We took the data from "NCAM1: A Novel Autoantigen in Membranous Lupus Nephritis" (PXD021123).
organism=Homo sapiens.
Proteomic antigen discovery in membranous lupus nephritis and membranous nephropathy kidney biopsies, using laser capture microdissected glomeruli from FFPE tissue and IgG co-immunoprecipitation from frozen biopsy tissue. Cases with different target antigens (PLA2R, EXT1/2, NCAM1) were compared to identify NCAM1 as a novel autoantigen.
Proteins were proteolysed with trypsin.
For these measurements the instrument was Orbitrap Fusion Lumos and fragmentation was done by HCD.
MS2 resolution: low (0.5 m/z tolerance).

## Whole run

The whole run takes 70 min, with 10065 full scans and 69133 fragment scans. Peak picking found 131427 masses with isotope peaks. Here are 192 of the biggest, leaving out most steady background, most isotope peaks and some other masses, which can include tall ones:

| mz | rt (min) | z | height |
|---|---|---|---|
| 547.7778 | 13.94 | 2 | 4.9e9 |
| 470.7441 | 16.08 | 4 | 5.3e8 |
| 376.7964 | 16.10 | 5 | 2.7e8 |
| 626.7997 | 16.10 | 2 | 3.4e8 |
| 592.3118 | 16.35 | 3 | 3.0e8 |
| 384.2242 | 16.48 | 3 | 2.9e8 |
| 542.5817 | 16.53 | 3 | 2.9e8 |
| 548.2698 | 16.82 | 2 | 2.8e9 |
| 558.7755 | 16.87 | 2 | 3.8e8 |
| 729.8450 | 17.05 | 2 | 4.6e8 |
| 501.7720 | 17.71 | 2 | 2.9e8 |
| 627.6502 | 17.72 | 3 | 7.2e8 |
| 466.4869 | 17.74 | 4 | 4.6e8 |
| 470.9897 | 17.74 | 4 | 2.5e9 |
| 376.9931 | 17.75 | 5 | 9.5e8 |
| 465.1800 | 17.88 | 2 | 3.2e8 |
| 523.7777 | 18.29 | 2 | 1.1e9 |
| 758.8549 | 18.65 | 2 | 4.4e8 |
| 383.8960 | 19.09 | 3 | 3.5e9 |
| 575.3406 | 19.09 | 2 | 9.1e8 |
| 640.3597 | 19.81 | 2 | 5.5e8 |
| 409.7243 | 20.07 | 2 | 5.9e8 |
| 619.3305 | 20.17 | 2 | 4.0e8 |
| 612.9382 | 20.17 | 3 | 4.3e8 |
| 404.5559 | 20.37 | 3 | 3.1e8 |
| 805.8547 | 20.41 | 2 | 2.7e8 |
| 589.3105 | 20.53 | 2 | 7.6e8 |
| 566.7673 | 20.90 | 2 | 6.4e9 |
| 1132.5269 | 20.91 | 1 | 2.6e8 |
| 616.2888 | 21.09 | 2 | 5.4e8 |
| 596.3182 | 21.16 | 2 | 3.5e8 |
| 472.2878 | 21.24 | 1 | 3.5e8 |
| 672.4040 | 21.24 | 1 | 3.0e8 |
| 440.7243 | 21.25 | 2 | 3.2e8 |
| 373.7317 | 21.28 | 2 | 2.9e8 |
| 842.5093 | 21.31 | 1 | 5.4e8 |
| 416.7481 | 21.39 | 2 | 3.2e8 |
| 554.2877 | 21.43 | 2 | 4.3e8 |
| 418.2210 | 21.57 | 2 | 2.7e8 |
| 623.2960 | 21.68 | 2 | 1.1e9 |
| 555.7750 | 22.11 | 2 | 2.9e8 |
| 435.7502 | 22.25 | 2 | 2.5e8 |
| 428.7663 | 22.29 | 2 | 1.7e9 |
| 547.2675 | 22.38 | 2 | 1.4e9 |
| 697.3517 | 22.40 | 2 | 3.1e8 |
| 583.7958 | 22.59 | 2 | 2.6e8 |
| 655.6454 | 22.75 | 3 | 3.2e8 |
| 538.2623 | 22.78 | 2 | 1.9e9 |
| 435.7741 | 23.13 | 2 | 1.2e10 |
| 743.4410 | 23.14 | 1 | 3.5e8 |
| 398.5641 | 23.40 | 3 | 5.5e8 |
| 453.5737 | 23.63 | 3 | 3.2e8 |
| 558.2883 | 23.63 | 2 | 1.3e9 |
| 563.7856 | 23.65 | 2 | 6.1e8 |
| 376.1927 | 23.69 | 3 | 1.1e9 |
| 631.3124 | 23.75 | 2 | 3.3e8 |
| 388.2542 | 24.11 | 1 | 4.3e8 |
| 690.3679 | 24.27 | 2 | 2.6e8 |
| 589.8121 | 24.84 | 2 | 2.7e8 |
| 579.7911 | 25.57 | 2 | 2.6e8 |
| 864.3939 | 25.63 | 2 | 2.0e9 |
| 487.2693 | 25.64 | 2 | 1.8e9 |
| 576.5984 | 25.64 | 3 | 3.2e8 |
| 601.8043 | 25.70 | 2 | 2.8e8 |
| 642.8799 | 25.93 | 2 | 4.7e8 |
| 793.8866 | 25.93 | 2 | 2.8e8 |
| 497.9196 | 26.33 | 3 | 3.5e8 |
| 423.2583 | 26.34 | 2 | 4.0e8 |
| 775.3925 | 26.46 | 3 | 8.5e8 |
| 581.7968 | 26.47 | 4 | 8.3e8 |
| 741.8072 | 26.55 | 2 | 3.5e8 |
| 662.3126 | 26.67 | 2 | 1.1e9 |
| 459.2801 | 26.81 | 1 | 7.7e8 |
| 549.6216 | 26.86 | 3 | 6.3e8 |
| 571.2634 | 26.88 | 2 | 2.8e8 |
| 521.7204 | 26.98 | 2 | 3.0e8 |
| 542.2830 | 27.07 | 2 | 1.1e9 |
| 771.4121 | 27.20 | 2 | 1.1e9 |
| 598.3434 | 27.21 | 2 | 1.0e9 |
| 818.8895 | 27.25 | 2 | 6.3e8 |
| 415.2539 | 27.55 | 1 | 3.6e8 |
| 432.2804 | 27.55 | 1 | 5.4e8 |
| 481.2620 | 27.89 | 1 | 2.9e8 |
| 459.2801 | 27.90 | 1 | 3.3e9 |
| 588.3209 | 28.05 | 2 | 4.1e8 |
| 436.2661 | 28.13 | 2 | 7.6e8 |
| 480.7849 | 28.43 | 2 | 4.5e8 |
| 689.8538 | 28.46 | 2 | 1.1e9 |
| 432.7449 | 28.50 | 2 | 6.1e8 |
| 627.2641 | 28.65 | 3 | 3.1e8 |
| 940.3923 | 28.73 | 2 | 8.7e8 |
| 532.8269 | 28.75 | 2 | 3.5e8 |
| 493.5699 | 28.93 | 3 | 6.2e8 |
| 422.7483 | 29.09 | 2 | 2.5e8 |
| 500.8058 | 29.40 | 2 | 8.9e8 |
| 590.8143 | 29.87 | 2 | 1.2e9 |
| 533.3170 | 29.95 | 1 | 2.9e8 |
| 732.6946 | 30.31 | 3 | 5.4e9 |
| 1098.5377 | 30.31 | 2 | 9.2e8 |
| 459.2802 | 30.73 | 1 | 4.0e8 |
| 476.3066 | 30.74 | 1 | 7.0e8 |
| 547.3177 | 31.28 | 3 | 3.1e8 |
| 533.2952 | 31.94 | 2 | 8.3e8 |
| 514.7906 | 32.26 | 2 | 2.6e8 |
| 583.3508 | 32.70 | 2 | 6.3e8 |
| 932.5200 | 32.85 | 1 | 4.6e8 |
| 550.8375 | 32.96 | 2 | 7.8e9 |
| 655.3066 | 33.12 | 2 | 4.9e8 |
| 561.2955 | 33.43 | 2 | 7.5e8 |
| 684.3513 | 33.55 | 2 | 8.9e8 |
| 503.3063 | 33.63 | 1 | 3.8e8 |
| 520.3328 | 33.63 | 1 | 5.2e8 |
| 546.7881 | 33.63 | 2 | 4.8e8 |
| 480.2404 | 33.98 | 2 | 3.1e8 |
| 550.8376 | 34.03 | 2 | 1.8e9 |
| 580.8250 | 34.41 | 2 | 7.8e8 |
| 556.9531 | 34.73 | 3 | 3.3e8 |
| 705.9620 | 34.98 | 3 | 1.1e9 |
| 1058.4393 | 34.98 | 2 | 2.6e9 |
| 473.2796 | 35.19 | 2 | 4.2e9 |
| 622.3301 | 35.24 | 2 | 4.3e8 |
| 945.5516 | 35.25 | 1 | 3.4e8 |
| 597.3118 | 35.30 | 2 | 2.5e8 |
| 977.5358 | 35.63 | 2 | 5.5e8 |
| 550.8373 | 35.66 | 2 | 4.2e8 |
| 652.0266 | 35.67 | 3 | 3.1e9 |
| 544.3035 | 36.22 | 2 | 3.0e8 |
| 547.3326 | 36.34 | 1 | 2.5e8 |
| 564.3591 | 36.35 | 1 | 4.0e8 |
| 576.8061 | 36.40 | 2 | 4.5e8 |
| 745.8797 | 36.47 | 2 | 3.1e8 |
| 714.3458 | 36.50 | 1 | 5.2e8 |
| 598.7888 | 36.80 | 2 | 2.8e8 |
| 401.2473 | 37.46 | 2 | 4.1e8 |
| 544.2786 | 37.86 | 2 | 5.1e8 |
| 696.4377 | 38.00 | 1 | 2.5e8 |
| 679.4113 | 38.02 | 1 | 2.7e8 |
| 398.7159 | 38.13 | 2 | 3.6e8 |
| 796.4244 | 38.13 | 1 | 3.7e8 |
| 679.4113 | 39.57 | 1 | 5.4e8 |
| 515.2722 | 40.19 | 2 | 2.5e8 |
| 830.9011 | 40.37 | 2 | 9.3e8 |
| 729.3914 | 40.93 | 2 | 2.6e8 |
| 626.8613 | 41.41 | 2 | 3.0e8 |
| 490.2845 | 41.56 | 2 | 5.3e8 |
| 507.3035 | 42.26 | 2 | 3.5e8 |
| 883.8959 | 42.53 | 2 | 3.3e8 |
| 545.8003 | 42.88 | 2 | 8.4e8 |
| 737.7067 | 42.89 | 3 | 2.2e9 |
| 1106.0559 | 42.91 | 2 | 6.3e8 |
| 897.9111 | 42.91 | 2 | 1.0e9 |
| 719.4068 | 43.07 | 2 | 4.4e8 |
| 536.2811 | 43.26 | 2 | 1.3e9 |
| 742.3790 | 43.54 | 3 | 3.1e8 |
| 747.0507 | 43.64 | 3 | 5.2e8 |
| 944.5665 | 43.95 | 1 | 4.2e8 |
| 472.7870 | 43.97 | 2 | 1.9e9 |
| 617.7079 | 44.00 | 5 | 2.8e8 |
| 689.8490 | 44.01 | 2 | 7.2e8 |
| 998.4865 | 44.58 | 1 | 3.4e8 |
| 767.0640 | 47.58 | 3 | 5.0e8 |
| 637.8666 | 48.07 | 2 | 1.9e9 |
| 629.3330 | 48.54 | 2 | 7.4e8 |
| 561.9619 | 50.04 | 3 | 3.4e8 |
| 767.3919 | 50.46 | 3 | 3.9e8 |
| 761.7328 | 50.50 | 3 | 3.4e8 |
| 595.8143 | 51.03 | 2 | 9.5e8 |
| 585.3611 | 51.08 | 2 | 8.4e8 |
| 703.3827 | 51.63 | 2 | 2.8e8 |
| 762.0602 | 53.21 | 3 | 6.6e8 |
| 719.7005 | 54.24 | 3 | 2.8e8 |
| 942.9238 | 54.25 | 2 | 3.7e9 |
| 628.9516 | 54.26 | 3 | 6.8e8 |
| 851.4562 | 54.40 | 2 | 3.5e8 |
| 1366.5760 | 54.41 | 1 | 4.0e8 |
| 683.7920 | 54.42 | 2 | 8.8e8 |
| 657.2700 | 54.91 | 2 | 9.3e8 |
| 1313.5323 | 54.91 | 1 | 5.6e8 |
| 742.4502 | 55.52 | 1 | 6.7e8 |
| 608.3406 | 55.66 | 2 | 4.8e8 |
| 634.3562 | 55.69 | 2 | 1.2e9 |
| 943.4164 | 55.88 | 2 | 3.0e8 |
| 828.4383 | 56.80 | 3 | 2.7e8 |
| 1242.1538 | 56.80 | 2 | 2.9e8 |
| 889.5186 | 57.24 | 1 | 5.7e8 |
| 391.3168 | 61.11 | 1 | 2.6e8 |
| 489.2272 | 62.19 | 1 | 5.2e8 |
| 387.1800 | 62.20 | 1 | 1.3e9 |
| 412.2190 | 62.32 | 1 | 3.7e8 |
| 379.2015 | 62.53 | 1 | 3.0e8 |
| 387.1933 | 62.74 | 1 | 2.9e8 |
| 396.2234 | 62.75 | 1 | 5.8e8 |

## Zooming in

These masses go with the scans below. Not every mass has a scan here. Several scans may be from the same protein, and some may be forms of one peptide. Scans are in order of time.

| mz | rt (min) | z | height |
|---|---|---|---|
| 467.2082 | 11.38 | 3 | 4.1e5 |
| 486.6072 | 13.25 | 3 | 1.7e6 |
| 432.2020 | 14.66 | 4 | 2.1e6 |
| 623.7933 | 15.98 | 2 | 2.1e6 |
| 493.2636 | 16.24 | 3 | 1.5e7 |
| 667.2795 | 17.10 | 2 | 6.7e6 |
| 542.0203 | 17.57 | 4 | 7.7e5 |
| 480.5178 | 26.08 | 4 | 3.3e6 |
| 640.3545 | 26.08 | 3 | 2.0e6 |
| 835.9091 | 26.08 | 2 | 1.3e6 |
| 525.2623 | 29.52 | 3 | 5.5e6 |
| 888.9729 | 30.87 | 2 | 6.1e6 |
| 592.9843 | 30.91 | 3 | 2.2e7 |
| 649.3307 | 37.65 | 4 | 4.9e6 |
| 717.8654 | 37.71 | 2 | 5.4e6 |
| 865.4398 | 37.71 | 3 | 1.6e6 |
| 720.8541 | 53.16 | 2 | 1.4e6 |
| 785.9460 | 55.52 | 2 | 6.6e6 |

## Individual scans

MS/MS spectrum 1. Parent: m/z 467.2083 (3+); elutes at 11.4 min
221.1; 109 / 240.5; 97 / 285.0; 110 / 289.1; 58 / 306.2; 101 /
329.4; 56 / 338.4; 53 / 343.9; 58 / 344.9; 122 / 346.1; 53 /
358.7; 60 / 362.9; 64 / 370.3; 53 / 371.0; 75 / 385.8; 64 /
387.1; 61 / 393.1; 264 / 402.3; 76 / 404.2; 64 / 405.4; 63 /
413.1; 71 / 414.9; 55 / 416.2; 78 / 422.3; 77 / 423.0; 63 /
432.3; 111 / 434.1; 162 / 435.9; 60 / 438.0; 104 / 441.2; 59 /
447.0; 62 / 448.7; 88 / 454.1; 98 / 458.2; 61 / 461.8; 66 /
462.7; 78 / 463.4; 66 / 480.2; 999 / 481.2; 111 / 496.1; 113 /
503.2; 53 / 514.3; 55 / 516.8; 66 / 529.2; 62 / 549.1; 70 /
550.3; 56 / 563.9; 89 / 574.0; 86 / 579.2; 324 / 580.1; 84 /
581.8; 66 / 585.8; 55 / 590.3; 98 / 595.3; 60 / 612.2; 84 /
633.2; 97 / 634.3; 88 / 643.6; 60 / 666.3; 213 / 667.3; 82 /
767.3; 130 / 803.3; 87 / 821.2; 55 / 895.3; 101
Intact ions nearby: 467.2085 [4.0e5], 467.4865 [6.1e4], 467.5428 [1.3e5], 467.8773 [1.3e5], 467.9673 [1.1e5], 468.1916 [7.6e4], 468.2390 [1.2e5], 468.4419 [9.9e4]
ID: GYM(ox)HQTSVSSMR (confident, 99%)
From: Isoform 2 of Nebulette (NEBL, O76041-2) (or a close relative)
Annotated peaks:
221.1; 109 = b2+ / 240.5; 97 = y4++ / 285.0; 110 = ? / 289.1; 58 = y2-NH3+ / 306.2; 101 = y2+ /
329.4; 56 = ? / 338.4; 53 = ? / 343.9; 58 = ? / 344.9; 122 = y9+++ / 346.1; 53 = ? /
358.7; 60 = ? / 362.9; 64 = ? / 370.3; 53 = ? / 371.0; 75 = ? / 385.8; 64 = ? /
387.1; 61 = ? / 393.1; 264 = y3+ / 402.3; 76 = ? / 404.2; 64 = ? / 405.4; 63 = ? /
413.1; 71 = ? / 414.9; 55 = ? / 416.2; 78 = ? / 422.3; 77 = ? / 423.0; 63 = ? /
432.3; 111 = ? / 434.1; 162 = ? / 435.9; 60 = ? / 438.0; 104 = ? / 441.2; 59 = ? /
447.0; 62 = ? / 448.7; 88 = y8++ / 454.1; 98 = ? / 458.2; 61 = ? / 461.8; 66 = ? /
462.7; 78 = ? / 463.4; 66 = ? / 480.2; 999 = y4+ / 481.2; 111 = y4+ iso1 / 496.1; 113 = ? /
503.2; 53 = ? / 514.3; 55 = ? / 516.8; 66 = y9++ / 529.2; 62 = ? / 549.1; 70 = ? /
550.3; 56 = ? / 563.9; 89 = ? / 574.0; 86 = ? / 579.2; 324 = y5+ / 580.1; 84 = y5+ iso1 /
581.8; 66 = ? / 585.8; 55 = ? / 590.3; 98 = y10++ / 595.3; 60 = ? / 612.2; 84 = ? /
633.2; 97 = b5+ / 634.3; 88 = ? / 643.6; 60 = ? / 666.3; 213 = y6+ / 667.3; 82 = y6+ iso1 /
767.3; 130 = y7+ / 803.3; 87 = b7-H2O+ / 821.2; 55 = b7+ / 895.3; 101 = y8+

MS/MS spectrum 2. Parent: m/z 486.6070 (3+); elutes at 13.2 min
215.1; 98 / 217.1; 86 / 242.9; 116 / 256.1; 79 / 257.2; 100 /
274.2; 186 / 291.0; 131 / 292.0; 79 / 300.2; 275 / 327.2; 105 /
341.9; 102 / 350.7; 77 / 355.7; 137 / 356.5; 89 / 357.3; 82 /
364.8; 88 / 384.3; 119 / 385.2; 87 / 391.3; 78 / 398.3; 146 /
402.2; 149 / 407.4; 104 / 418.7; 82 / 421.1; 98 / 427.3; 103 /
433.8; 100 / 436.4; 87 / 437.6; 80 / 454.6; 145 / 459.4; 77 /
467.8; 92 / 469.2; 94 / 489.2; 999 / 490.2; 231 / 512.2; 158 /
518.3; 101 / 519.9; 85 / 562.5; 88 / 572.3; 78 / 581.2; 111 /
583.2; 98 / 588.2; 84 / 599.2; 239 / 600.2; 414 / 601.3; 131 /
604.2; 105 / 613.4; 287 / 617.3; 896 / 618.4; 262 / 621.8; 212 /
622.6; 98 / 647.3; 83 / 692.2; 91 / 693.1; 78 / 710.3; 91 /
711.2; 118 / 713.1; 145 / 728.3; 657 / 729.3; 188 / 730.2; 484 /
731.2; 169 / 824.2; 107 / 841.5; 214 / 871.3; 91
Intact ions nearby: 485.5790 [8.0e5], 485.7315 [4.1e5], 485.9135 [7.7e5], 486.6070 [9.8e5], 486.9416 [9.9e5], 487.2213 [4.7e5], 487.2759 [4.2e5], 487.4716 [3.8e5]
ID: LK(me)QQSELQSQVR (probable, 85%)
From: LIM and SH3 domain protein 1 (LASP1, Q14847)
Annotated peaks:
215.1; 98 = ? / 217.1; 86 = ? / 242.9; 116 = ? / 256.1; 79 = ? / 257.2; 100 = ? /
274.2; 186 = y2+ / 291.0; 131 = ? / 292.0; 79 = ? / 300.2; 275 = ? / 327.2; 105 = ? /
341.9; 102 = ? / 350.7; 77 = ? / 355.7; 137 = ? / 356.5; 89 = ? / 357.3; 82 = ? /
364.8; 88 = b6++ / 384.3; 119 = b3+ or y3-H2O+ / 385.2; 87 = ? / 391.3; 78 = ? / 398.3; 146 = ? /
402.2; 149 = y3+ / 407.4; 104 = ? / 418.7; 82 = ? / 421.1; 98 = ? / 427.3; 103 = ? /
433.8; 100 = ? / 436.4; 87 = ? / 437.6; 80 = ? / 454.6; 145 = ? / 459.4; 77 = ? /
467.8; 92 = ? / 469.2; 94 = ? / 489.2; 999 = y4+ / 490.2; 231 = y4+ iso1 / 512.2; 158 = b4+ /
518.3; 101 = ? / 519.9; 85 = ? / 562.5; 88 = ? / 572.3; 78 = ? / 581.2; 111 = ? /
583.2; 98 = ? / 588.2; 84 = ? / 599.2; 239 = b5+ or y5-H2O+ / 600.2; 414 = y5-NH3+ / 601.3; 131 = y5-NH3+ iso1 /
604.2; 105 = ? / 613.4; 287 = ? / 617.3; 896 = y5+ / 618.4; 262 = y5+ iso1 / 621.8; 212 = ? /
622.6; 98 = ? / 647.3; 83 = ? / 692.2; 91 = ? / 693.1; 78 = ? / 710.3; 91 = ? /
711.2; 118 = ? / 713.1; 145 = ? / 728.3; 657 = b6+ / 729.3; 188 = b6+ iso1 / 730.2; 484 = y6+ /
731.2; 169 = y6+ iso1 / 824.2; 107 = ? / 841.5; 214 = b7+ / 871.3; 91 = ?

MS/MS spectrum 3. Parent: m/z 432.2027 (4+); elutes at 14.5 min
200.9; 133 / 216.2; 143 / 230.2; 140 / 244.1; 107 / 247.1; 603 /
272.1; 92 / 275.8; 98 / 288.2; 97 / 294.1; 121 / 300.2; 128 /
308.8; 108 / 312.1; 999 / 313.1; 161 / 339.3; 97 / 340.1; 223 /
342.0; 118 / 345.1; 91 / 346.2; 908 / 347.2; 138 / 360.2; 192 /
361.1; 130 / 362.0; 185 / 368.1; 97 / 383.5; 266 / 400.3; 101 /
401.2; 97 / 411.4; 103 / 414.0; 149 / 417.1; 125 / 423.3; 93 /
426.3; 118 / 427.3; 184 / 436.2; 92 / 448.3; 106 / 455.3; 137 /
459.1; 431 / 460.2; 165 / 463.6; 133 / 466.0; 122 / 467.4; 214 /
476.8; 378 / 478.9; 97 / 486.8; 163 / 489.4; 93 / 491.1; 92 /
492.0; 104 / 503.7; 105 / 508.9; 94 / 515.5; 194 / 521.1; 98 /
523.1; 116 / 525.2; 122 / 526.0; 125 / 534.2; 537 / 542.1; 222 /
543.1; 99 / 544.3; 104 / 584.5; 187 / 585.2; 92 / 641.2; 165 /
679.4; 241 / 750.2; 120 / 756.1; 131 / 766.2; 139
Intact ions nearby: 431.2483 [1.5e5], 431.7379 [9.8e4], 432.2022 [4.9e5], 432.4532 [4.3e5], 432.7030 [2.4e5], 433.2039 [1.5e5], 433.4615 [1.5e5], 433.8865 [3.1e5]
ID: VM(ox)VIVTDGESHDN(deam)HR (confident, 98%)
From: Integrin alpha-1 (ITGA1, P56199)
Annotated peaks:
200.9; 133 = ? / 216.2; 143 = ? / 230.2; 140 = ? / 244.1; 107 = ? / 247.1; 603 = b2+ /
272.1; 92 = ? / 275.8; 98 = ? / 288.2; 97 = ? / 294.1; 121 = ? / 300.2; 128 = ? /
308.8; 108 = ? / 312.1; 999 = y2+ / 313.1; 161 = ? / 339.3; 97 = ? / 340.1; 223 = ? /
342.0; 118 = ? / 345.1; 91 = ? / 346.2; 908 = b3+ / 347.2; 138 = ? / 360.2; 192 = ? /
361.1; 130 = ? / 362.0; 185 = ? / 368.1; 97 = ? / 383.5; 266 = ? / 400.3; 101 = ? /
401.2; 97 = ? / 411.4; 103 = ? / 414.0; 149 = ? / 417.1; 125 = ? / 423.3; 93 = ? /
426.3; 118 = ? / 427.3; 184 = y3+ / 436.2; 92 = ? / 448.3; 106 = y7++ / 455.3; 137 = ? /
459.1; 431 = b4+ / 460.2; 165 = b4+ iso1 / 463.6; 133 = ? / 466.0; 122 = ? / 467.4; 214 = ? /
476.8; 378 = y8++ / 478.9; 97 = ? / 486.8; 163 = ? / 489.4; 93 = ? / 491.1; 92 = ? /
492.0; 104 = ? / 503.7; 105 = ? / 508.9; 94 = ? / 515.5; 194 = ? / 521.1; 98 = ? /
523.1; 116 = ? / 525.2; 122 = ? / 526.0; 125 = ? / 534.2; 537 = y9++ / 542.1; 222 = y4+ /
543.1; 99 = y4+ iso1 / 544.3; 104 = ? / 584.5; 187 = ? / 585.2; 92 = ? / 641.2; 165 = ? /
679.4; 241 = y5+ / 750.2; 120 = ? / 756.1; 131 = ? / 766.2; 139 = y6+

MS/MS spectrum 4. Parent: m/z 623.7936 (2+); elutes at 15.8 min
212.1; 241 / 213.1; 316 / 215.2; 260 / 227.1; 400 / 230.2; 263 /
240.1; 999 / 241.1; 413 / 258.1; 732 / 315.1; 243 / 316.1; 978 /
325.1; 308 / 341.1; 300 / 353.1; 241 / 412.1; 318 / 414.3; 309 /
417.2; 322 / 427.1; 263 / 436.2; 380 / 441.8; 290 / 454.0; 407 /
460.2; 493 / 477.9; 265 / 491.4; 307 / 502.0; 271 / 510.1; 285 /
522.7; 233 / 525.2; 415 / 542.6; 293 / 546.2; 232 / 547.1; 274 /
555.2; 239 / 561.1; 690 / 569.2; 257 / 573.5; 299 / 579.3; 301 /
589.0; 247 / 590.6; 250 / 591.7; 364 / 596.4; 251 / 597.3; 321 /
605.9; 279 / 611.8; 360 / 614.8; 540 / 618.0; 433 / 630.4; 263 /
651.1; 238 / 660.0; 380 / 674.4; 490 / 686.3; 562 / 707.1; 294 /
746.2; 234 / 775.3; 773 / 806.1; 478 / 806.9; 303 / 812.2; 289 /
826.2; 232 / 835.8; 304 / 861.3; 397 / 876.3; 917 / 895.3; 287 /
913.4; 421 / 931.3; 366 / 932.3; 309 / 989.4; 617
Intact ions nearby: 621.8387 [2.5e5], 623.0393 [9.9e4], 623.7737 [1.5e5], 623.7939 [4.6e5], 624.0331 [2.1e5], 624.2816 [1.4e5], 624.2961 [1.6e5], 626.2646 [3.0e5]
ID: EQLTN(deam)DKTPEA (confident, 98%)
From: Integrin alpha-8 (ITGA8, P53708)
Annotated peaks:
212.1; 241 = ? / 213.1; 316 = ? / 215.2; 260 = ? / 227.1; 400 = ? / 230.2; 263 = a2+ /
240.1; 999 = ? / 241.1; 413 = ? / 258.1; 732 = b2+ / 315.1; 243 = ? / 316.1; 978 = y3+ /
325.1; 308 = ? / 341.1; 300 = ? / 353.1; 241 = b3-H2O+ / 412.1; 318 = ? / 414.3; 309 = ? /
417.2; 322 = y4+ / 427.1; 263 = ? / 436.2; 380 = ? / 441.8; 290 = ? / 454.0; 407 = ? /
460.2; 493 = ? / 477.9; 265 = ? / 491.4; 307 = ? / 502.0; 271 = ? / 510.1; 285 = ? /
522.7; 233 = ? / 525.2; 415 = ? / 542.6; 293 = ? / 546.2; 232 = ? / 547.1; 274 = ? /
555.2; 239 = ? / 561.1; 690 = ? / 569.2; 257 = b5-H2O+ / 573.5; 299 = ? / 579.3; 301 = ? /
589.0; 247 = ? / 590.6; 250 = ? / 591.7; 364 = ? / 596.4; 251 = ? / 597.3; 321 = ? /
605.9; 279 = ? / 611.8; 360 = ? / 614.8; 540 = prec-H2O++ / 618.0; 433 = ? / 630.4; 263 = ? /
651.1; 238 = ? / 660.0; 380 = ? / 674.4; 490 = ? / 686.3; 562 = ? / 707.1; 294 = ? /
746.2; 234 = ? / 775.3; 773 = y7+ / 806.1; 478 = ? / 806.9; 303 = ? / 812.2; 289 = b7-H2O+ /
826.2; 232 = ? / 835.8; 304 = ? / 861.3; 397 = ? / 876.3; 917 = y8+ / 895.3; 287 = ? /
913.4; 421 = b8-H2O+ / 931.3; 366 = b8+ / 932.3; 309 = ? / 989.4; 617 = y9+

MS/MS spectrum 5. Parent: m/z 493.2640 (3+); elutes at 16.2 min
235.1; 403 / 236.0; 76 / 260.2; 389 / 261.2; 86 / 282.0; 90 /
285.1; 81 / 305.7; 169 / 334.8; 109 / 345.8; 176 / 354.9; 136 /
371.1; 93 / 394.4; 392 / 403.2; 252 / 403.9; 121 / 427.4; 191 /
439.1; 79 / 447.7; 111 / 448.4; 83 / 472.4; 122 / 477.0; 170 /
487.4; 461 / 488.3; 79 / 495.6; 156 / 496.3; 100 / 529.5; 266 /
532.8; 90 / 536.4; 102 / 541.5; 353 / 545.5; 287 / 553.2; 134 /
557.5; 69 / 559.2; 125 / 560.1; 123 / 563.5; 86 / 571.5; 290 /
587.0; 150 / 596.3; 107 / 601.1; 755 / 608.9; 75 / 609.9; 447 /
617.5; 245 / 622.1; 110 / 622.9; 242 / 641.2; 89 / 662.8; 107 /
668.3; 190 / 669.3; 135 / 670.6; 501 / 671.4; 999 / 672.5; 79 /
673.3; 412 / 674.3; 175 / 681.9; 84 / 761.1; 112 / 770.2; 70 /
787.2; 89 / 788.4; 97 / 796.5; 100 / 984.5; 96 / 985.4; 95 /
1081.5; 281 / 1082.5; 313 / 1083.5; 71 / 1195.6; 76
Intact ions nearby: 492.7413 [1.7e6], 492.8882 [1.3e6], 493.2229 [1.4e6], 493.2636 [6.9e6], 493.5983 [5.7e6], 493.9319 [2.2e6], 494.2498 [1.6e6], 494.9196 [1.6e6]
ID: HPGELRN(deam)GQVEIK (probable, 90%) or HPGELRNGQ(deam)VEIK (unlikely, 10%)
From: C4b-binding protein alpha chain (C4BPA, P04003)
Annotated peaks, taking the likeliest candidate:
235.1; 403 = b2+ / 236.0; 76 = ? / 260.2; 389 = y2+ / 261.2; 86 = ? / 282.0; 90 = ? /
285.1; 81 = ? / 305.7; 169 = ? / 334.8; 109 = ? / 345.8; 176 = b6++ / 354.9; 136 = ? /
371.1; 93 = ? / 394.4; 392 = b7-H2O++ or y7++ / 403.2; 252 = b7++ or b4-H2O+ / 403.9; 121 = ? / 427.4; 191 = ? /
439.1; 79 = ? / 447.7; 111 = y12+++ / 448.4; 83 = ? / 472.4; 122 = ? / 477.0; 170 = ? /
487.4; 461 = prec-H2O+++ / 488.3; 79 = ? / 495.6; 156 = b9++ / 496.3; 100 = ? / 529.5; 266 = y9++ /
532.8; 90 = ? / 536.4; 102 = b10-H2O++ / 541.5; 353 = ? / 545.5; 287 = b10++ / 553.2; 134 = ? /
557.5; 69 = ? / 559.2; 125 = ? / 560.1; 123 = ? / 563.5; 86 = ? / 571.5; 290 = ? /
587.0; 150 = ? / 596.3; 107 = ? / 601.1; 755 = ? / 608.9; 75 = ? / 609.9; 447 = b11++ /
617.5; 245 = ? / 622.1; 110 = ? / 622.9; 242 = ? / 641.2; 89 = ? / 662.8; 107 = ? /
668.3; 190 = ? / 669.3; 135 = ? / 670.6; 501 = y12++ / 671.4; 999 = ? / 672.5; 79 = ? /
673.3; 412 = y6+ / 674.3; 175 = y6+ iso1 / 681.9; 84 = ? / 761.1; 112 = ? / 770.2; 70 = ? /
787.2; 89 = ? / 788.4; 97 = y7+ / 796.5; 100 = ? / 984.5; 96 = ? / 985.4; 95 = ? /
1081.5; 281 = ? / 1082.5; 313 = ? / 1083.5; 71 = ? / 1195.6; 76 = ?

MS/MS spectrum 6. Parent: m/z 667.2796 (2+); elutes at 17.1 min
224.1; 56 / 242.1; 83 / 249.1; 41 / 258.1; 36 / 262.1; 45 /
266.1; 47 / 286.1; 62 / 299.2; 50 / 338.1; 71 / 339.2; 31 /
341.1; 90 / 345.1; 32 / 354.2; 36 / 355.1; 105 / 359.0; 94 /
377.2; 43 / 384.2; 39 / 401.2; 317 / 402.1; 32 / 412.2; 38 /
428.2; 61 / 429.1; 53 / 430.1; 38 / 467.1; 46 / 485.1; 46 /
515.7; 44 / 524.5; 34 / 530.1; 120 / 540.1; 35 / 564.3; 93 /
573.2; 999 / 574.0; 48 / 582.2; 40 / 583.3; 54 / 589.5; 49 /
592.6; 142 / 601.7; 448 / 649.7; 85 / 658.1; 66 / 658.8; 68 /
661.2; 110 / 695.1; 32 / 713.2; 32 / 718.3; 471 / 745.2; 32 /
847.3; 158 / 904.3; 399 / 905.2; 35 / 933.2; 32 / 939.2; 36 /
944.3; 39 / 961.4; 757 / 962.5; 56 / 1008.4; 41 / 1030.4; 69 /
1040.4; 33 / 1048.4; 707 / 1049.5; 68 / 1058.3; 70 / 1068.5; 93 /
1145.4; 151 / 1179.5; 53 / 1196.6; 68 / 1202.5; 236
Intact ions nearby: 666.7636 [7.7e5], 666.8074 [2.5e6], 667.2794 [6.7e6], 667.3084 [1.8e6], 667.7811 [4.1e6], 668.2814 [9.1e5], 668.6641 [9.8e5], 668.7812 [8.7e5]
ID: MGPSGGEGMEPER (confident, 99%)
From: LIM and SH3 domain protein 1 (LASP1, Q14847)
Annotated peaks:
224.1; 56 = ? / 242.1; 83 = ? / 249.1; 41 = ? / 258.1; 36 = a3+ / 262.1; 45 = ? /
266.1; 47 = ? / 286.1; 62 = ? / 299.2; 50 = ? / 338.1; 71 = ? / 339.2; 31 = ? /
341.1; 90 = ? / 345.1; 32 = a4+ / 354.2; 36 = ? / 355.1; 105 = b4-H2O+ / 359.0; 94 = ? /
377.2; 43 = ? / 384.2; 39 = y3-NH3+ / 401.2; 317 = y3+ / 402.1; 32 = ? / 412.2; 38 = b5-H2O+ /
428.2; 61 = ? / 429.1; 53 = ? / 430.1; 38 = b5+ / 467.1; 46 = ? / 485.1; 46 = ? /
515.7; 44 = ? / 524.5; 34 = ? / 530.1; 120 = y4+ / 540.1; 35 = ? / 564.3; 93 = y11-H2O++ /
573.2; 999 = y11++ / 574.0; 48 = ? / 582.2; 40 = ? / 583.3; 54 = ? / 589.5; 49 = ? /
592.6; 142 = ? / 601.7; 448 = y12++ / 649.7; 85 = ? / 658.1; 66 = ? / 658.8; 68 = ? /
661.2; 110 = y5+ / 695.1; 32 = ? / 713.2; 32 = ? / 718.3; 471 = y6+ / 745.2; 32 = ? /
847.3; 158 = y7+ / 904.3; 399 = y8+ / 905.2; 35 = y8+ iso1 / 933.2; 32 = b10+ / 939.2; 36 = ? /
944.3; 39 = y9-NH3+ / 961.4; 757 = y9+ / 962.5; 56 = y9+ iso1 / 1008.4; 41 = ? / 1030.4; 69 = ? /
1040.4; 33 = ? / 1048.4; 707 = y10+ / 1049.5; 68 = y10+ iso1 / 1058.3; 70 = ? / 1068.5; 93 = ? /
1145.4; 151 = y11+ / 1179.5; 53 = ? / 1196.6; 68 = ? / 1202.5; 236 = y12+

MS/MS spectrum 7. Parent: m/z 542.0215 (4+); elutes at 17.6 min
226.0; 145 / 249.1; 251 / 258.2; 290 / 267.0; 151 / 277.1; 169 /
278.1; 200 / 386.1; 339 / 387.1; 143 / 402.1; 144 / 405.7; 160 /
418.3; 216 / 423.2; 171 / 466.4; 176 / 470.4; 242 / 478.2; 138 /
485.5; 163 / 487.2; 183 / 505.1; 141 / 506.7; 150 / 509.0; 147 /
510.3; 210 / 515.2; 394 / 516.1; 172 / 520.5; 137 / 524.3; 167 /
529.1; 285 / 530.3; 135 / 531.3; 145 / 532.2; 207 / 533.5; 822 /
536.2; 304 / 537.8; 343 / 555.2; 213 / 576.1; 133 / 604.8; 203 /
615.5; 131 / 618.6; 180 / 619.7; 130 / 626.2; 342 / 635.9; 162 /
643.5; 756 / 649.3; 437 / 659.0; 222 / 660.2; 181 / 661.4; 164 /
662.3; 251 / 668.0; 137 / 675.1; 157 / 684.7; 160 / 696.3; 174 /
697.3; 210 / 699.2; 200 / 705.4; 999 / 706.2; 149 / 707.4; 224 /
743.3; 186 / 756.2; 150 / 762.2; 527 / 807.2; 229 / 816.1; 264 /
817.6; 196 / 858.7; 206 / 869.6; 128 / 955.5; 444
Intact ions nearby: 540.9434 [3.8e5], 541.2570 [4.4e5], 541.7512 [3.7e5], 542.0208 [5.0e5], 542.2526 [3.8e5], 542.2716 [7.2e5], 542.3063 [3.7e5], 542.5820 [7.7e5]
ID: no peptide assigned

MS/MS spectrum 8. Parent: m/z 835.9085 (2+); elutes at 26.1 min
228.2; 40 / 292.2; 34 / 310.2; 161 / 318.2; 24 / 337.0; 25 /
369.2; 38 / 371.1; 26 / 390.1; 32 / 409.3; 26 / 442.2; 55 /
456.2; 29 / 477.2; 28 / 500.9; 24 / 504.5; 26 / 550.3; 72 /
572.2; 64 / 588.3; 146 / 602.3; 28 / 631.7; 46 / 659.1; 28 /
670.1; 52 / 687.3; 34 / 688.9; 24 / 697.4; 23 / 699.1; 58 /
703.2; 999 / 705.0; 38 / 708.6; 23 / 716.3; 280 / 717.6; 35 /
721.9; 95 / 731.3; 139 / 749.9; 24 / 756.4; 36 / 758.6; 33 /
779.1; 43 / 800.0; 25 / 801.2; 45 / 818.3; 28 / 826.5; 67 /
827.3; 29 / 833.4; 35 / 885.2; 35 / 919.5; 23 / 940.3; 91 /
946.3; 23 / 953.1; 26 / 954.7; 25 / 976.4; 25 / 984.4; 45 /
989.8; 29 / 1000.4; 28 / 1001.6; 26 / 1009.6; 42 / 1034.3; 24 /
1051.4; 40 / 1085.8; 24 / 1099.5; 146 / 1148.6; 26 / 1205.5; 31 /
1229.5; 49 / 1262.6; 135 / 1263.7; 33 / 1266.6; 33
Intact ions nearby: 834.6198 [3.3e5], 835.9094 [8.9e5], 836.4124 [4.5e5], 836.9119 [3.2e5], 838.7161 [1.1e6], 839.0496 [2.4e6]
ID: unidentified

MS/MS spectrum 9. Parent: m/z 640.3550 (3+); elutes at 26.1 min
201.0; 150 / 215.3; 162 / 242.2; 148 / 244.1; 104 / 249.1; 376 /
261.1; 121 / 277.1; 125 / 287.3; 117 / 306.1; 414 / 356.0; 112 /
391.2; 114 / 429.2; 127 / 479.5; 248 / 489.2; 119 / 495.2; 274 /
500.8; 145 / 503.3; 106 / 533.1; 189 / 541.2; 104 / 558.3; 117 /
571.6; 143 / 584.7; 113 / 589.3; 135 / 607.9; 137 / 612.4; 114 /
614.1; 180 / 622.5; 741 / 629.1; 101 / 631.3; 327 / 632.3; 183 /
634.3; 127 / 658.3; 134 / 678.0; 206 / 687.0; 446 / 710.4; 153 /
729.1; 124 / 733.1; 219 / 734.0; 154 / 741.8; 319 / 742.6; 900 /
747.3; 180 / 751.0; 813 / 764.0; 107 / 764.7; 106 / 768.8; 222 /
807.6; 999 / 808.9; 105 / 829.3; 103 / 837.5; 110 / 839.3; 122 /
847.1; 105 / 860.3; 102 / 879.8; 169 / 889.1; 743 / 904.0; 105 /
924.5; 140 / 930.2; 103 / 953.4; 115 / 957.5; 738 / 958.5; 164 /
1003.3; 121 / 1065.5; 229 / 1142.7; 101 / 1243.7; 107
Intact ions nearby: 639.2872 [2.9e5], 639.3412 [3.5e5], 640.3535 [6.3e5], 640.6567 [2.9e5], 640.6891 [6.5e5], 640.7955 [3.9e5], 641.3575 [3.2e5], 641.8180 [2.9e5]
ID: AAYLQETGKPLDETLK(me)K (possible, 60%) or AAYLQETGKPLDETLKK(me) (unlikely, 20%) or AAYLQETGKPLDE(me)TLKK (unlikely, 10%)
From: Annexin A1 (ANXA1, P04083)
Annotated peaks, taking the likeliest candidate:
201.0; 150 = ? / 215.3; 162 = ? / 242.2; 148 = ? / 244.1; 104 = ? / 249.1; 376 = ? /
261.1; 121 = ? / 277.1; 125 = ? / 287.3; 117 = ? / 306.1; 414 = b3+ / 356.0; 112 = ? /
391.2; 114 = a4+ / 429.2; 127 = ? / 479.5; 248 = y8++ / 489.2; 119 = ? / 495.2; 274 = ? /
500.8; 145 = ? / 503.3; 106 = y4+ / 533.1; 189 = ? / 541.2; 104 = ? / 558.3; 117 = ? /
571.6; 143 = y10++ / 584.7; 113 = ? / 589.3; 135 = ? / 607.9; 137 = ? / 612.4; 114 = ? /
614.1; 180 = ? / 622.5; 741 = y11++ / 629.1; 101 = ? / 631.3; 327 = ? / 632.3; 183 = ? /
634.3; 127 = prec-H2O+++ / 658.3; 134 = b6-H2O+ / 678.0; 206 = ? / 687.0; 446 = y12++ / 710.4; 153 = ? /
729.1; 124 = ? / 733.1; 219 = ? / 734.0; 154 = ? / 741.8; 319 = ? / 742.6; 900 = ? /
747.3; 180 = y6+ / 751.0; 813 = y13++ / 764.0; 107 = ? / 764.7; 106 = ? / 768.8; 222 = ? /
807.6; 999 = y14++ / 808.9; 105 = ? / 829.3; 103 = ? / 837.5; 110 = ? / 839.3; 122 = ? /
847.1; 105 = ? / 860.3; 102 = y7+ / 879.8; 169 = ? / 889.1; 743 = y15++ / 904.0; 105 = ? /
924.5; 140 = y16++ / 930.2; 103 = ? / 953.4; 115 = ? / 957.5; 738 = y8+ / 958.5; 164 = y8+ iso1 /
1003.3; 121 = ? / 1065.5; 229 = ? / 1142.7; 101 = y10+ / 1243.7; 107 = y11+

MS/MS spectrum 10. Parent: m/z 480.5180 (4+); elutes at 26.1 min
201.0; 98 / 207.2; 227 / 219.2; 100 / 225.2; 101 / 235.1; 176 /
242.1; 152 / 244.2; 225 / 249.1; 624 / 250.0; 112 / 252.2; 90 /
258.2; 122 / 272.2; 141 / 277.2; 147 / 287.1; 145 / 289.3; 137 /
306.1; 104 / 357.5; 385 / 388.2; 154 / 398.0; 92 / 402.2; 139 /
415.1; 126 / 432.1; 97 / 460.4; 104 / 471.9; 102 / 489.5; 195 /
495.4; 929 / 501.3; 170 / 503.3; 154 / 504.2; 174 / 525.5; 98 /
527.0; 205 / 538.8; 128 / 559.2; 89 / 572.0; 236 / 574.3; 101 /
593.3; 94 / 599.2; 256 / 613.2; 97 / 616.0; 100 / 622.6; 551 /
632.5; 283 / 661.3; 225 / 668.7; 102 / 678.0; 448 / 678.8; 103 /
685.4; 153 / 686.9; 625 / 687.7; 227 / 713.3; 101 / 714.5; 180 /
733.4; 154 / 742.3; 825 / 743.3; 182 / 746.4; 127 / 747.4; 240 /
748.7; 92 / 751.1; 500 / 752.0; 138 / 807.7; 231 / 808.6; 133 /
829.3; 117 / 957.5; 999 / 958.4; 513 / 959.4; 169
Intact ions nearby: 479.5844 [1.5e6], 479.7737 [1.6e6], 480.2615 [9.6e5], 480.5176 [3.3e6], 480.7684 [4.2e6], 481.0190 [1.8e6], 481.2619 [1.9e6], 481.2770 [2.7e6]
ID: AAYLQETGKPLDETLK(me)K (likely, 80%) or AAYLQETGKPLDETLKK(me) (unlikely, 5%)
From: Annexin A1 (ANXA1, P04083)
Annotated peaks, taking the likeliest candidate:
201.0; 98 = ? / 207.2; 227 = ? / 219.2; 100 = ? / 225.2; 101 = ? / 235.1; 176 = ? /
242.1; 152 = ? / 244.2; 225 = ? / 249.1; 624 = ? / 250.0; 112 = ? / 252.2; 90 = ? /
258.2; 122 = ? / 272.2; 141 = y2-NH3+ / 277.2; 147 = ? / 287.1; 145 = ? / 289.3; 137 = y2+ /
306.1; 104 = b3+ / 357.5; 385 = ? / 388.2; 154 = ? / 398.0; 92 = ? / 402.2; 139 = y3+ /
415.1; 126 = ? / 432.1; 97 = ? / 460.4; 104 = ? / 471.9; 102 = ? / 489.5; 195 = ? /
495.4; 929 = ? / 501.3; 170 = ? / 503.3; 154 = y4+ / 504.2; 174 = ? / 525.5; 98 = ? /
527.0; 205 = ? / 538.8; 128 = ? / 559.2; 89 = ? / 572.0; 236 = y10++ / 574.3; 101 = ? /
593.3; 94 = ? / 599.2; 256 = ? / 613.2; 97 = ? / 616.0; 100 = ? / 622.6; 551 = y11++ /
632.5; 283 = y5+ / 661.3; 225 = ? / 668.7; 102 = ? / 678.0; 448 = ? / 678.8; 103 = ? /
685.4; 153 = ? / 686.9; 625 = y12++ / 687.7; 227 = ? / 713.3; 101 = ? / 714.5; 180 = ? /
733.4; 154 = ? / 742.3; 825 = ? / 743.3; 182 = ? / 746.4; 127 = ? / 747.4; 240 = y6+ /
748.7; 92 = ? / 751.1; 500 = y13++ / 752.0; 138 = ? / 807.7; 231 = ? / 808.6; 133 = ? /
829.3; 117 = ? / 957.5; 999 = y8+ / 958.4; 513 = y8+ iso1 / 959.4; 169 = ?

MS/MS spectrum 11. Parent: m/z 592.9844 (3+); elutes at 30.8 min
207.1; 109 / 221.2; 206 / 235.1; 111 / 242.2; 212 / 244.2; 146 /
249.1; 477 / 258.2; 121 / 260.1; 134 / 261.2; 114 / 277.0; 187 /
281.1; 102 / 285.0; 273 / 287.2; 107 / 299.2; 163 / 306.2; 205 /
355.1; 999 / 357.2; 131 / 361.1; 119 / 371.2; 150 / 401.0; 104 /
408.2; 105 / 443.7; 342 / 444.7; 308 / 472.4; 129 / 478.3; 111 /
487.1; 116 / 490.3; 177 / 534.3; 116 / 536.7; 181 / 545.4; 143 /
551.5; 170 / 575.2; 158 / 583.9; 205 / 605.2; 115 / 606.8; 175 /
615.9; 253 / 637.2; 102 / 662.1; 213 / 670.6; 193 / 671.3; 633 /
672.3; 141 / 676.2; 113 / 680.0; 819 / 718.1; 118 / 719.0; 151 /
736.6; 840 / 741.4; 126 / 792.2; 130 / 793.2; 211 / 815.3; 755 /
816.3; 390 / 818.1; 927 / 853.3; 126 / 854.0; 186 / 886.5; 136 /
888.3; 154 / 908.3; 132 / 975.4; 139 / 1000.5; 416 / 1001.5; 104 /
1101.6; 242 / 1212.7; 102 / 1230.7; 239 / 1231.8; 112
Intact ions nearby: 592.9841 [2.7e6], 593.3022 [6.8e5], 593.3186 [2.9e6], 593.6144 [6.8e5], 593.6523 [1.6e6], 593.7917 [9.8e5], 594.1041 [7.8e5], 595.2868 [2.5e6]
ID: AAYLQETGKPLDETLK (confident, 99%)
From: Annexin A1 (ANXA1, P04083)
Annotated peaks:
207.1; 109 = ? / 221.2; 206 = ? / 235.1; 111 = ? / 242.2; 212 = y2-H2O+ / 244.2; 146 = ? /
249.1; 477 = ? / 258.2; 121 = ? / 260.1; 134 = y2+ / 261.2; 114 = ? / 277.0; 187 = ? /
281.1; 102 = ? / 285.0; 273 = ? / 287.2; 107 = ? / 299.2; 163 = ? / 306.2; 205 = b3+ /
355.1; 999 = ? / 357.2; 131 = ? / 361.1; 119 = y3+ / 371.2; 150 = ? / 401.0; 104 = ? /
408.2; 105 = ? / 443.7; 342 = ? / 444.7; 308 = ? / 472.4; 129 = y8++ / 478.3; 111 = ? /
487.1; 116 = ? / 490.3; 177 = y4+ / 534.3; 116 = ? / 536.7; 181 = ? / 545.4; 143 = ? /
551.5; 170 = y10++ / 575.2; 158 = ? / 583.9; 205 = ? / 605.2; 115 = y5+ / 606.8; 175 = ? /
615.9; 253 = y11++ / 637.2; 102 = ? / 662.1; 213 = ? / 670.6; 193 = ? / 671.3; 633 = ? /
672.3; 141 = ? / 676.2; 113 = b6+ / 680.0; 819 = y12++ / 718.1; 118 = ? / 719.0; 151 = ? /
736.6; 840 = y13++ / 741.4; 126 = ? / 792.2; 130 = ? / 793.2; 211 = ? / 815.3; 755 = y7+ /
816.3; 390 = y7+ iso1 / 818.1; 927 = y14++ / 853.3; 126 = y15++ / 854.0; 186 = ? / 886.5; 136 = ? /
888.3; 154 = ? / 908.3; 132 = ? / 975.4; 139 = ? / 1000.5; 416 = y9+ / 1001.5; 104 = y9+ iso1 /
1101.6; 242 = y10+ / 1212.7; 102 = ? / 1230.7; 239 = y11+ / 1231.8; 112 = y11+ iso1

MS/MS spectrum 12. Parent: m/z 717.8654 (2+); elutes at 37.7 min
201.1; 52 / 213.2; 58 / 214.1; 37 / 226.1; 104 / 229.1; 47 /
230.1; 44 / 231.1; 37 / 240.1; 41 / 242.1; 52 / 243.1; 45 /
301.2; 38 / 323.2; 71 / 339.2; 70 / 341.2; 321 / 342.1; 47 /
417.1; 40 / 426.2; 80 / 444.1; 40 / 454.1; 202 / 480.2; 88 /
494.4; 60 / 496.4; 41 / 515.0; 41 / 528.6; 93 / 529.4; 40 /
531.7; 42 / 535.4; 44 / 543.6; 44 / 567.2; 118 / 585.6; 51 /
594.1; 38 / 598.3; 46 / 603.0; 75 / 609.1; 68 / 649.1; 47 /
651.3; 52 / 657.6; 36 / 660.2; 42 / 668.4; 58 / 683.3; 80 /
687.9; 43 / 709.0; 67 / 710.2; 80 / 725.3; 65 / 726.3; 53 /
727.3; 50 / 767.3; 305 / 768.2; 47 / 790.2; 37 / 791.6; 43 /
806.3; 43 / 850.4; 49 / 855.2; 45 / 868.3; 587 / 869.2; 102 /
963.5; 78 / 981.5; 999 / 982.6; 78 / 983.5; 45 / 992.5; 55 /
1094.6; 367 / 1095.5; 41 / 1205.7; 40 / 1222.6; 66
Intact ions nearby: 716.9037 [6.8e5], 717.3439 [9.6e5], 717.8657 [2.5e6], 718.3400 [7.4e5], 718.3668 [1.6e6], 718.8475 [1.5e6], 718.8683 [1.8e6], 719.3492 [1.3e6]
ID: DPQILTGTETFGR (confident, 99%)
From: Integrin alpha-8 (ITGA8, P53708)
Annotated peaks:
201.1; 52 = ? / 213.2; 58 = b2+ / 214.1; 37 = ? / 226.1; 104 = ? / 229.1; 47 = ? /
230.1; 44 = ? / 231.1; 37 = ? / 240.1; 41 = ? / 242.1; 52 = ? / 243.1; 45 = ? /
301.2; 38 = ? / 323.2; 71 = b3-H2O+ / 339.2; 70 = ? / 341.2; 321 = b3+ / 342.1; 47 = ? /
417.1; 40 = ? / 426.2; 80 = a4+ / 444.1; 40 = ? / 454.1; 202 = b4+ / 480.2; 88 = y4+ /
494.4; 60 = ? / 496.4; 41 = ? / 515.0; 41 = ? / 528.6; 93 = ? / 529.4; 40 = ? /
531.7; 42 = ? / 535.4; 44 = ? / 543.6; 44 = ? / 567.2; 118 = b5+ / 585.6; 51 = ? /
594.1; 38 = ? / 598.3; 46 = ? / 603.0; 75 = ? / 609.1; 68 = y5+ / 649.1; 47 = ? /
651.3; 52 = ? / 657.6; 36 = ? / 660.2; 42 = ? / 668.4; 58 = b6+ / 683.3; 80 = ? /
687.9; 43 = ? / 709.0; 67 = ? / 710.2; 80 = y6+ / 725.3; 65 = b7+ / 726.3; 53 = ? /
727.3; 50 = ? / 767.3; 305 = y7+ / 768.2; 47 = y7+ iso1 / 790.2; 37 = ? / 791.6; 43 = ? /
806.3; 43 = ? / 850.4; 49 = y8-H2O+ / 855.2; 45 = ? / 868.3; 587 = y8+ / 869.2; 102 = y8+ iso1 /
963.5; 78 = y9-H2O+ / 981.5; 999 = y9+ / 982.6; 78 = y9+ iso1 / 983.5; 45 = ? / 992.5; 55 = ? /
1094.6; 367 = y10+ / 1095.5; 41 = y10+ iso1 / 1205.7; 40 = ? / 1222.6; 66 = y11+

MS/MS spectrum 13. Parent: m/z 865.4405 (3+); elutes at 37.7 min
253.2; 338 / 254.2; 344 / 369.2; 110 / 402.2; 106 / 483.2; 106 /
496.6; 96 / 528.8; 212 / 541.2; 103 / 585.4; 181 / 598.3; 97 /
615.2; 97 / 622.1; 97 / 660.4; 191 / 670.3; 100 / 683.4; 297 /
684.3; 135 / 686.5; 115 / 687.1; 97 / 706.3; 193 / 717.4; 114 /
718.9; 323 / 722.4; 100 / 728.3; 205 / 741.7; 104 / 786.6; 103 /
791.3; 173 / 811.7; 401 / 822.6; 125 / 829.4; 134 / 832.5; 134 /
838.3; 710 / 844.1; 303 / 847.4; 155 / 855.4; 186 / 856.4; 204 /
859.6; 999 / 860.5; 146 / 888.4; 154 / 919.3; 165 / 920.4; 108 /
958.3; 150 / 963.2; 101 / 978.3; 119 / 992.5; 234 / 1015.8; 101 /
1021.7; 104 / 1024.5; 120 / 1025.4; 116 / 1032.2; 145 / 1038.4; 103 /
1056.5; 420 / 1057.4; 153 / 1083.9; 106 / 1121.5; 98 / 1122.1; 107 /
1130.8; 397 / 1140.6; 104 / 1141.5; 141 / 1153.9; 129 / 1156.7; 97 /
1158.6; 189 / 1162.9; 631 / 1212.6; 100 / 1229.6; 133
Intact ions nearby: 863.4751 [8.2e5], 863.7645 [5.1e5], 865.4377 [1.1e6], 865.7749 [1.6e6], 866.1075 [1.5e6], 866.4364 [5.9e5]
ID: QK(me)PDGVFQEDAPVIHQEM(ox)IGGLR (probable, 85%)
From: Complement C3 (C3, P01024)
Annotated peaks:
253.2; 338 = b2-H2O+ / 254.2; 344 = b2-NH3+ / 369.2; 110 = ? / 402.2; 106 = y4+ / 483.2; 106 = b4+ /
496.6; 96 = ? / 528.8; 212 = y9++ / 541.2; 103 = ? / 585.4; 181 = y10++ / 598.3; 97 = ? /
615.2; 97 = b11++ / 622.1; 97 = ? / 660.4; 191 = ? / 670.3; 100 = ? / 683.4; 297 = y12++ /
684.3; 135 = ? / 686.5; 115 = ? / 687.1; 97 = ? / 706.3; 193 = ? / 717.4; 114 = ? /
718.9; 323 = y13++ / 722.4; 100 = ? / 728.3; 205 = ? / 741.7; 104 = ? / 786.6; 103 = b7+ /
791.3; 173 = y7+ / 811.7; 401 = ? / 822.6; 125 = ? / 829.4; 134 = ? / 832.5; 134 = ? /
838.3; 710 = b15++ / 844.1; 303 = ? / 847.4; 155 = ? / 855.4; 186 = ? / 856.4; 204 = ? /
859.6; 999 = prec-H2O+++ / 860.5; 146 = ? / 888.4; 154 = ? / 919.3; 165 = y8+ / 920.4; 108 = y8+ iso1 /
958.3; 150 = ? / 963.2; 101 = ? / 978.3; 119 = ? / 992.5; 234 = ? / 1015.8; 101 = ? /
1021.7; 104 = ? / 1024.5; 120 = ? / 1025.4; 116 = ? / 1032.2; 145 = ? / 1038.4; 103 = y9-H2O+ /
1056.5; 420 = y9+ / 1057.4; 153 = y9+ iso1 / 1083.9; 106 = ? / 1121.5; 98 = ? / 1122.1; 107 = ? /
1130.8; 397 = ? / 1140.6; 104 = ? / 1141.5; 141 = b10-NH3+ / 1153.9; 129 = ? / 1156.7; 97 = ? /
1158.6; 189 = b10+ / 1162.9; 631 = y21++ / 1212.6; 100 = ? / 1229.6; 133 = b11+

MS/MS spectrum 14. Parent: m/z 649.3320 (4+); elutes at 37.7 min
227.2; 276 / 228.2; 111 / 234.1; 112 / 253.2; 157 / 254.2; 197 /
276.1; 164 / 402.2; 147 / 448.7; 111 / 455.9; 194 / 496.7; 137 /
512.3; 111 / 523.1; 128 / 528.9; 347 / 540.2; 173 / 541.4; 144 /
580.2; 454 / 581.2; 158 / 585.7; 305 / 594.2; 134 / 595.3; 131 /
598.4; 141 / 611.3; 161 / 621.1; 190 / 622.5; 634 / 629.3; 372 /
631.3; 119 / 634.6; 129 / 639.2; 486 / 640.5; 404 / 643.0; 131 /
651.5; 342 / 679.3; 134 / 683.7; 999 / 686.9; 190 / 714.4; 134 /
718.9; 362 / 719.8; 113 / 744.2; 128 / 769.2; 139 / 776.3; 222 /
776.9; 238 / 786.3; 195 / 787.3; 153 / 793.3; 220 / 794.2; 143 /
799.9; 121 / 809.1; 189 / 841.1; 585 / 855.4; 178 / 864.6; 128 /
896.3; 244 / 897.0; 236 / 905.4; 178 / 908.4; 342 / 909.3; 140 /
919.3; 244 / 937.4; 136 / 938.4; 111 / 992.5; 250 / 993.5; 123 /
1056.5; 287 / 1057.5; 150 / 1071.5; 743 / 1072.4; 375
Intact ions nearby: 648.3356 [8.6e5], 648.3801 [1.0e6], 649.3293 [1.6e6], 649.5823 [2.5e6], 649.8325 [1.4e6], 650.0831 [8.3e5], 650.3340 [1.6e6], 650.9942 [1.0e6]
ID: no reliable match

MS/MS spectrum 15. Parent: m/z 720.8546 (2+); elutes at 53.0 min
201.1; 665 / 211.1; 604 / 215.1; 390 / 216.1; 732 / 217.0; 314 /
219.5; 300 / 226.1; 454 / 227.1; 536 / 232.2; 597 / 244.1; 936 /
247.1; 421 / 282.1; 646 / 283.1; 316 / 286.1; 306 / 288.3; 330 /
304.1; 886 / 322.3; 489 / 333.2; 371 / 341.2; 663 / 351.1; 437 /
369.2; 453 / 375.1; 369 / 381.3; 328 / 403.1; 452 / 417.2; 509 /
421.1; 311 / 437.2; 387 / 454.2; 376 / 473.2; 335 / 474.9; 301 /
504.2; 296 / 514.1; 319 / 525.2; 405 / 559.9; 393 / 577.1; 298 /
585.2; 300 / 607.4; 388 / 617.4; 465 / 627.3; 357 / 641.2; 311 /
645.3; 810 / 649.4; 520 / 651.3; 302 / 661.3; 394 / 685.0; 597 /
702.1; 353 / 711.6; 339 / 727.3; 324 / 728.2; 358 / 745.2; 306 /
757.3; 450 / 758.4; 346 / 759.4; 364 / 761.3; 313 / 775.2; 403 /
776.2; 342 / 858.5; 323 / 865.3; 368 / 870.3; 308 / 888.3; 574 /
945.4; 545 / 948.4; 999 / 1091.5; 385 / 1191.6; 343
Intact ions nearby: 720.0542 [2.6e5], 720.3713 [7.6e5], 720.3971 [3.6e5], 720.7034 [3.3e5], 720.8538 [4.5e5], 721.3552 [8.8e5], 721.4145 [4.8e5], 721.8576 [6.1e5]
ID: NEPLASYLGYTVN (confident, 99%)
From: Integrin alpha-1 (ITGA1, P56199)
Annotated peaks:
201.1; 665 = ? / 211.1; 604 = ? / 215.1; 390 = ? / 216.1; 732 = a2+ / 217.0; 314 = ? /
219.5; 300 = ? / 226.1; 454 = ? / 227.1; 536 = ? / 232.2; 597 = y2+ / 244.1; 936 = b2+ /
247.1; 421 = ? / 282.1; 646 = ? / 283.1; 316 = ? / 286.1; 306 = ? / 288.3; 330 = ? /
304.1; 886 = ? / 322.3; 489 = ? / 333.2; 371 = y3+ / 341.2; 663 = b3+ / 351.1; 437 = ? /
369.2; 453 = ? / 375.1; 369 = ? / 381.3; 328 = ? / 403.1; 452 = ? / 417.2; 509 = ? /
421.1; 311 = ? / 437.2; 387 = ? / 454.2; 376 = b4+ / 473.2; 335 = ? / 474.9; 301 = ? /
504.2; 296 = ? / 514.1; 319 = ? / 525.2; 405 = b5+ / 559.9; 393 = ? / 577.1; 298 = ? /
585.2; 300 = ? / 607.4; 388 = ? / 617.4; 465 = ? / 627.3; 357 = ? / 641.2; 311 = ? /
645.3; 810 = ? / 649.4; 520 = ? / 651.3; 302 = ? / 661.3; 394 = ? / 685.0; 597 = ? /
702.1; 353 = ? / 711.6; 339 = prec-H2O++ / 727.3; 324 = ? / 728.2; 358 = ? / 745.2; 306 = ? /
757.3; 450 = ? / 758.4; 346 = ? / 759.4; 364 = ? / 761.3; 313 = ? / 775.2; 403 = b7+ /
776.2; 342 = ? / 858.5; 323 = ? / 865.3; 368 = ? / 870.3; 308 = ? / 888.3; 574 = b8+ /
945.4; 545 = b9+ / 948.4; 999 = ? / 1091.5; 385 = ? / 1191.6; 343 = ?

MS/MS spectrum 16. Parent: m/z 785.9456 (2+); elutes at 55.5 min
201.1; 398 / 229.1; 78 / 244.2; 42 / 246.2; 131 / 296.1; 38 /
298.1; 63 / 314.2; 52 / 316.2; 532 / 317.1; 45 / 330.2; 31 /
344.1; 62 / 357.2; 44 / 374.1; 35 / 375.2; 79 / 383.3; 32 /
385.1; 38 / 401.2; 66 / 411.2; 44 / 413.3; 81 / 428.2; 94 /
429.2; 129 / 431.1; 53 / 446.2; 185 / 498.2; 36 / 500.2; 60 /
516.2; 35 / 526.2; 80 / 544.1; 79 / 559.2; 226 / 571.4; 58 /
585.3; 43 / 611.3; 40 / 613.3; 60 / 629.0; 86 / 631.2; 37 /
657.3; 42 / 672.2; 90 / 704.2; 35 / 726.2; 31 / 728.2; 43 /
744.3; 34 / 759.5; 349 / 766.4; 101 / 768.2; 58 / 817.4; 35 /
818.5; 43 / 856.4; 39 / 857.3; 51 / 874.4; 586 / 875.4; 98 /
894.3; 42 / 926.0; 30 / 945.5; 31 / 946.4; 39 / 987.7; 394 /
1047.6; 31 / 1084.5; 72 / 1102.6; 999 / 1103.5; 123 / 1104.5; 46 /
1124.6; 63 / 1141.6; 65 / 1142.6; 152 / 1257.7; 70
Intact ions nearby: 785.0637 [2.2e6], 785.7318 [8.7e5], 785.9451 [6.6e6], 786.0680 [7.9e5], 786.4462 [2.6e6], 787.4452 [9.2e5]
ID: AELAAQLGLTQTQVK (confident, 99%)
From: Homeobox protein DLX-3 (DLX3, O60479)
Annotated peaks:
201.1; 398 = b2+ / 229.1; 78 = y2-NH3+ / 244.2; 42 = ? / 246.2; 131 = y2+ / 296.1; 38 = b3-H2O+ /
298.1; 63 = ? / 314.2; 52 = b3+ / 316.2; 532 = ? / 317.1; 45 = ? / 330.2; 31 = ? /
344.1; 62 = ? / 357.2; 44 = ? / 374.1; 35 = ? / 375.2; 79 = ? / 383.3; 32 = ? /
385.1; 38 = b4+ / 401.2; 66 = ? / 411.2; 44 = ? / 413.3; 81 = ? / 428.2; 94 = a5+ /
429.2; 129 = ? / 431.1; 53 = ? / 446.2; 185 = ? / 498.2; 36 = ? / 500.2; 60 = ? /
516.2; 35 = ? / 526.2; 80 = ? / 544.1; 79 = ? / 559.2; 226 = ? / 571.4; 58 = ? /
585.3; 43 = ? / 611.3; 40 = ? / 613.3; 60 = ? / 629.0; 86 = ? / 631.2; 37 = ? /
657.3; 42 = ? / 672.2; 90 = ? / 704.2; 35 = ? / 726.2; 31 = ? / 728.2; 43 = ? /
744.3; 34 = ? / 759.5; 349 = ? / 766.4; 101 = ? / 768.2; 58 = ? / 817.4; 35 = ? /
818.5; 43 = ? / 856.4; 39 = y8-H2O+ / 857.3; 51 = ? / 874.4; 586 = y8+ / 875.4; 98 = y8+ iso1 /
894.3; 42 = ? / 926.0; 30 = ? / 945.5; 31 = ? / 946.4; 39 = ? / 987.7; 394 = y9+ /
1047.6; 31 = ? / 1084.5; 72 = ? / 1102.6; 999 = ? / 1103.5; 123 = ? / 1104.5; 46 = ? /
1124.6; 63 = ? / 1141.6; 65 = ? / 1142.6; 152 = ? / 1257.7; 70 = y12+

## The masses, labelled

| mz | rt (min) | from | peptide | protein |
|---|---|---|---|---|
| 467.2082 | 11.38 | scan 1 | GYM(ox)HQTSVSSMR | NEBL (or a close relative) |
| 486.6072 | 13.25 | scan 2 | LK(me)QQSELQSQVR | LASP1 |
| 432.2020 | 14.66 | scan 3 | VM(ox)VIVTDGESHDN(deam)HR | ITGA1 |
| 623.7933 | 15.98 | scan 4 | EQLTN(deam)DKTPEA | ITGA8 |
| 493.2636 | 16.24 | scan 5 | HPGELRN(deam)GQVEIK (site uncertain) | C4BPA |
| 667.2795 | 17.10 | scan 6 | MGPSGGEGMEPER | LASP1 |
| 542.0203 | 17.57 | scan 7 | unknown | - |
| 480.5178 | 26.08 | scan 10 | AAYLQETGKPLDETLK(me)K (site uncertain) | ANXA1 |
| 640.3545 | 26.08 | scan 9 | AAYLQETGKPLDETLK(me)K (site uncertain) | ANXA1 |
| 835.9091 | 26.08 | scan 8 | unknown | - |
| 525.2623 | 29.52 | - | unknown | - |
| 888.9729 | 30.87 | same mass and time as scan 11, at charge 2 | AAYLQETGKPLDETLK | ANXA1 |
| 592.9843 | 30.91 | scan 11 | AAYLQETGKPLDETLK | ANXA1 |
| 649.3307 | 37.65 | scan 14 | unknown | - |
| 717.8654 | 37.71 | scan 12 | DPQILTGTETFGR | ITGA8 |
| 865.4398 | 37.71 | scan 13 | QK(me)PDGVFQEDAPVIHQEM(ox)IGGLR | C3 |
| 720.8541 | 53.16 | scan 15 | NEPLASYLGYTVN | ITGA1 |
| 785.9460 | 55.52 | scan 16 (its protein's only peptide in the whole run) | AELAAQLGLTQTQVK | DLX3 (rests on one peptide) |

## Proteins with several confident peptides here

- Scans 2 and 6: 2 peptides of LIM and SH3 domain protein 1 (LASP1, Q14847). These scans cover residues 74-85 and 131-143 of its 261 residues.
- Scans 3 and 15: 2 peptides of Integrin alpha-1 (ITGA1, P56199). These scans cover residues 275-289 and 429-441 of its 1179 residues.
- Scans 4 and 12: 2 peptides of Integrin alpha-8 (ITGA8, P53708). These scans cover residues 373-385 and 1053-1063 of its 1063 residues.
- Scans 9, 10 and 11: 2 peptides of Annexin A1 (ANXA1, P04083). These scans cover residues 82-98 of its 346 residues.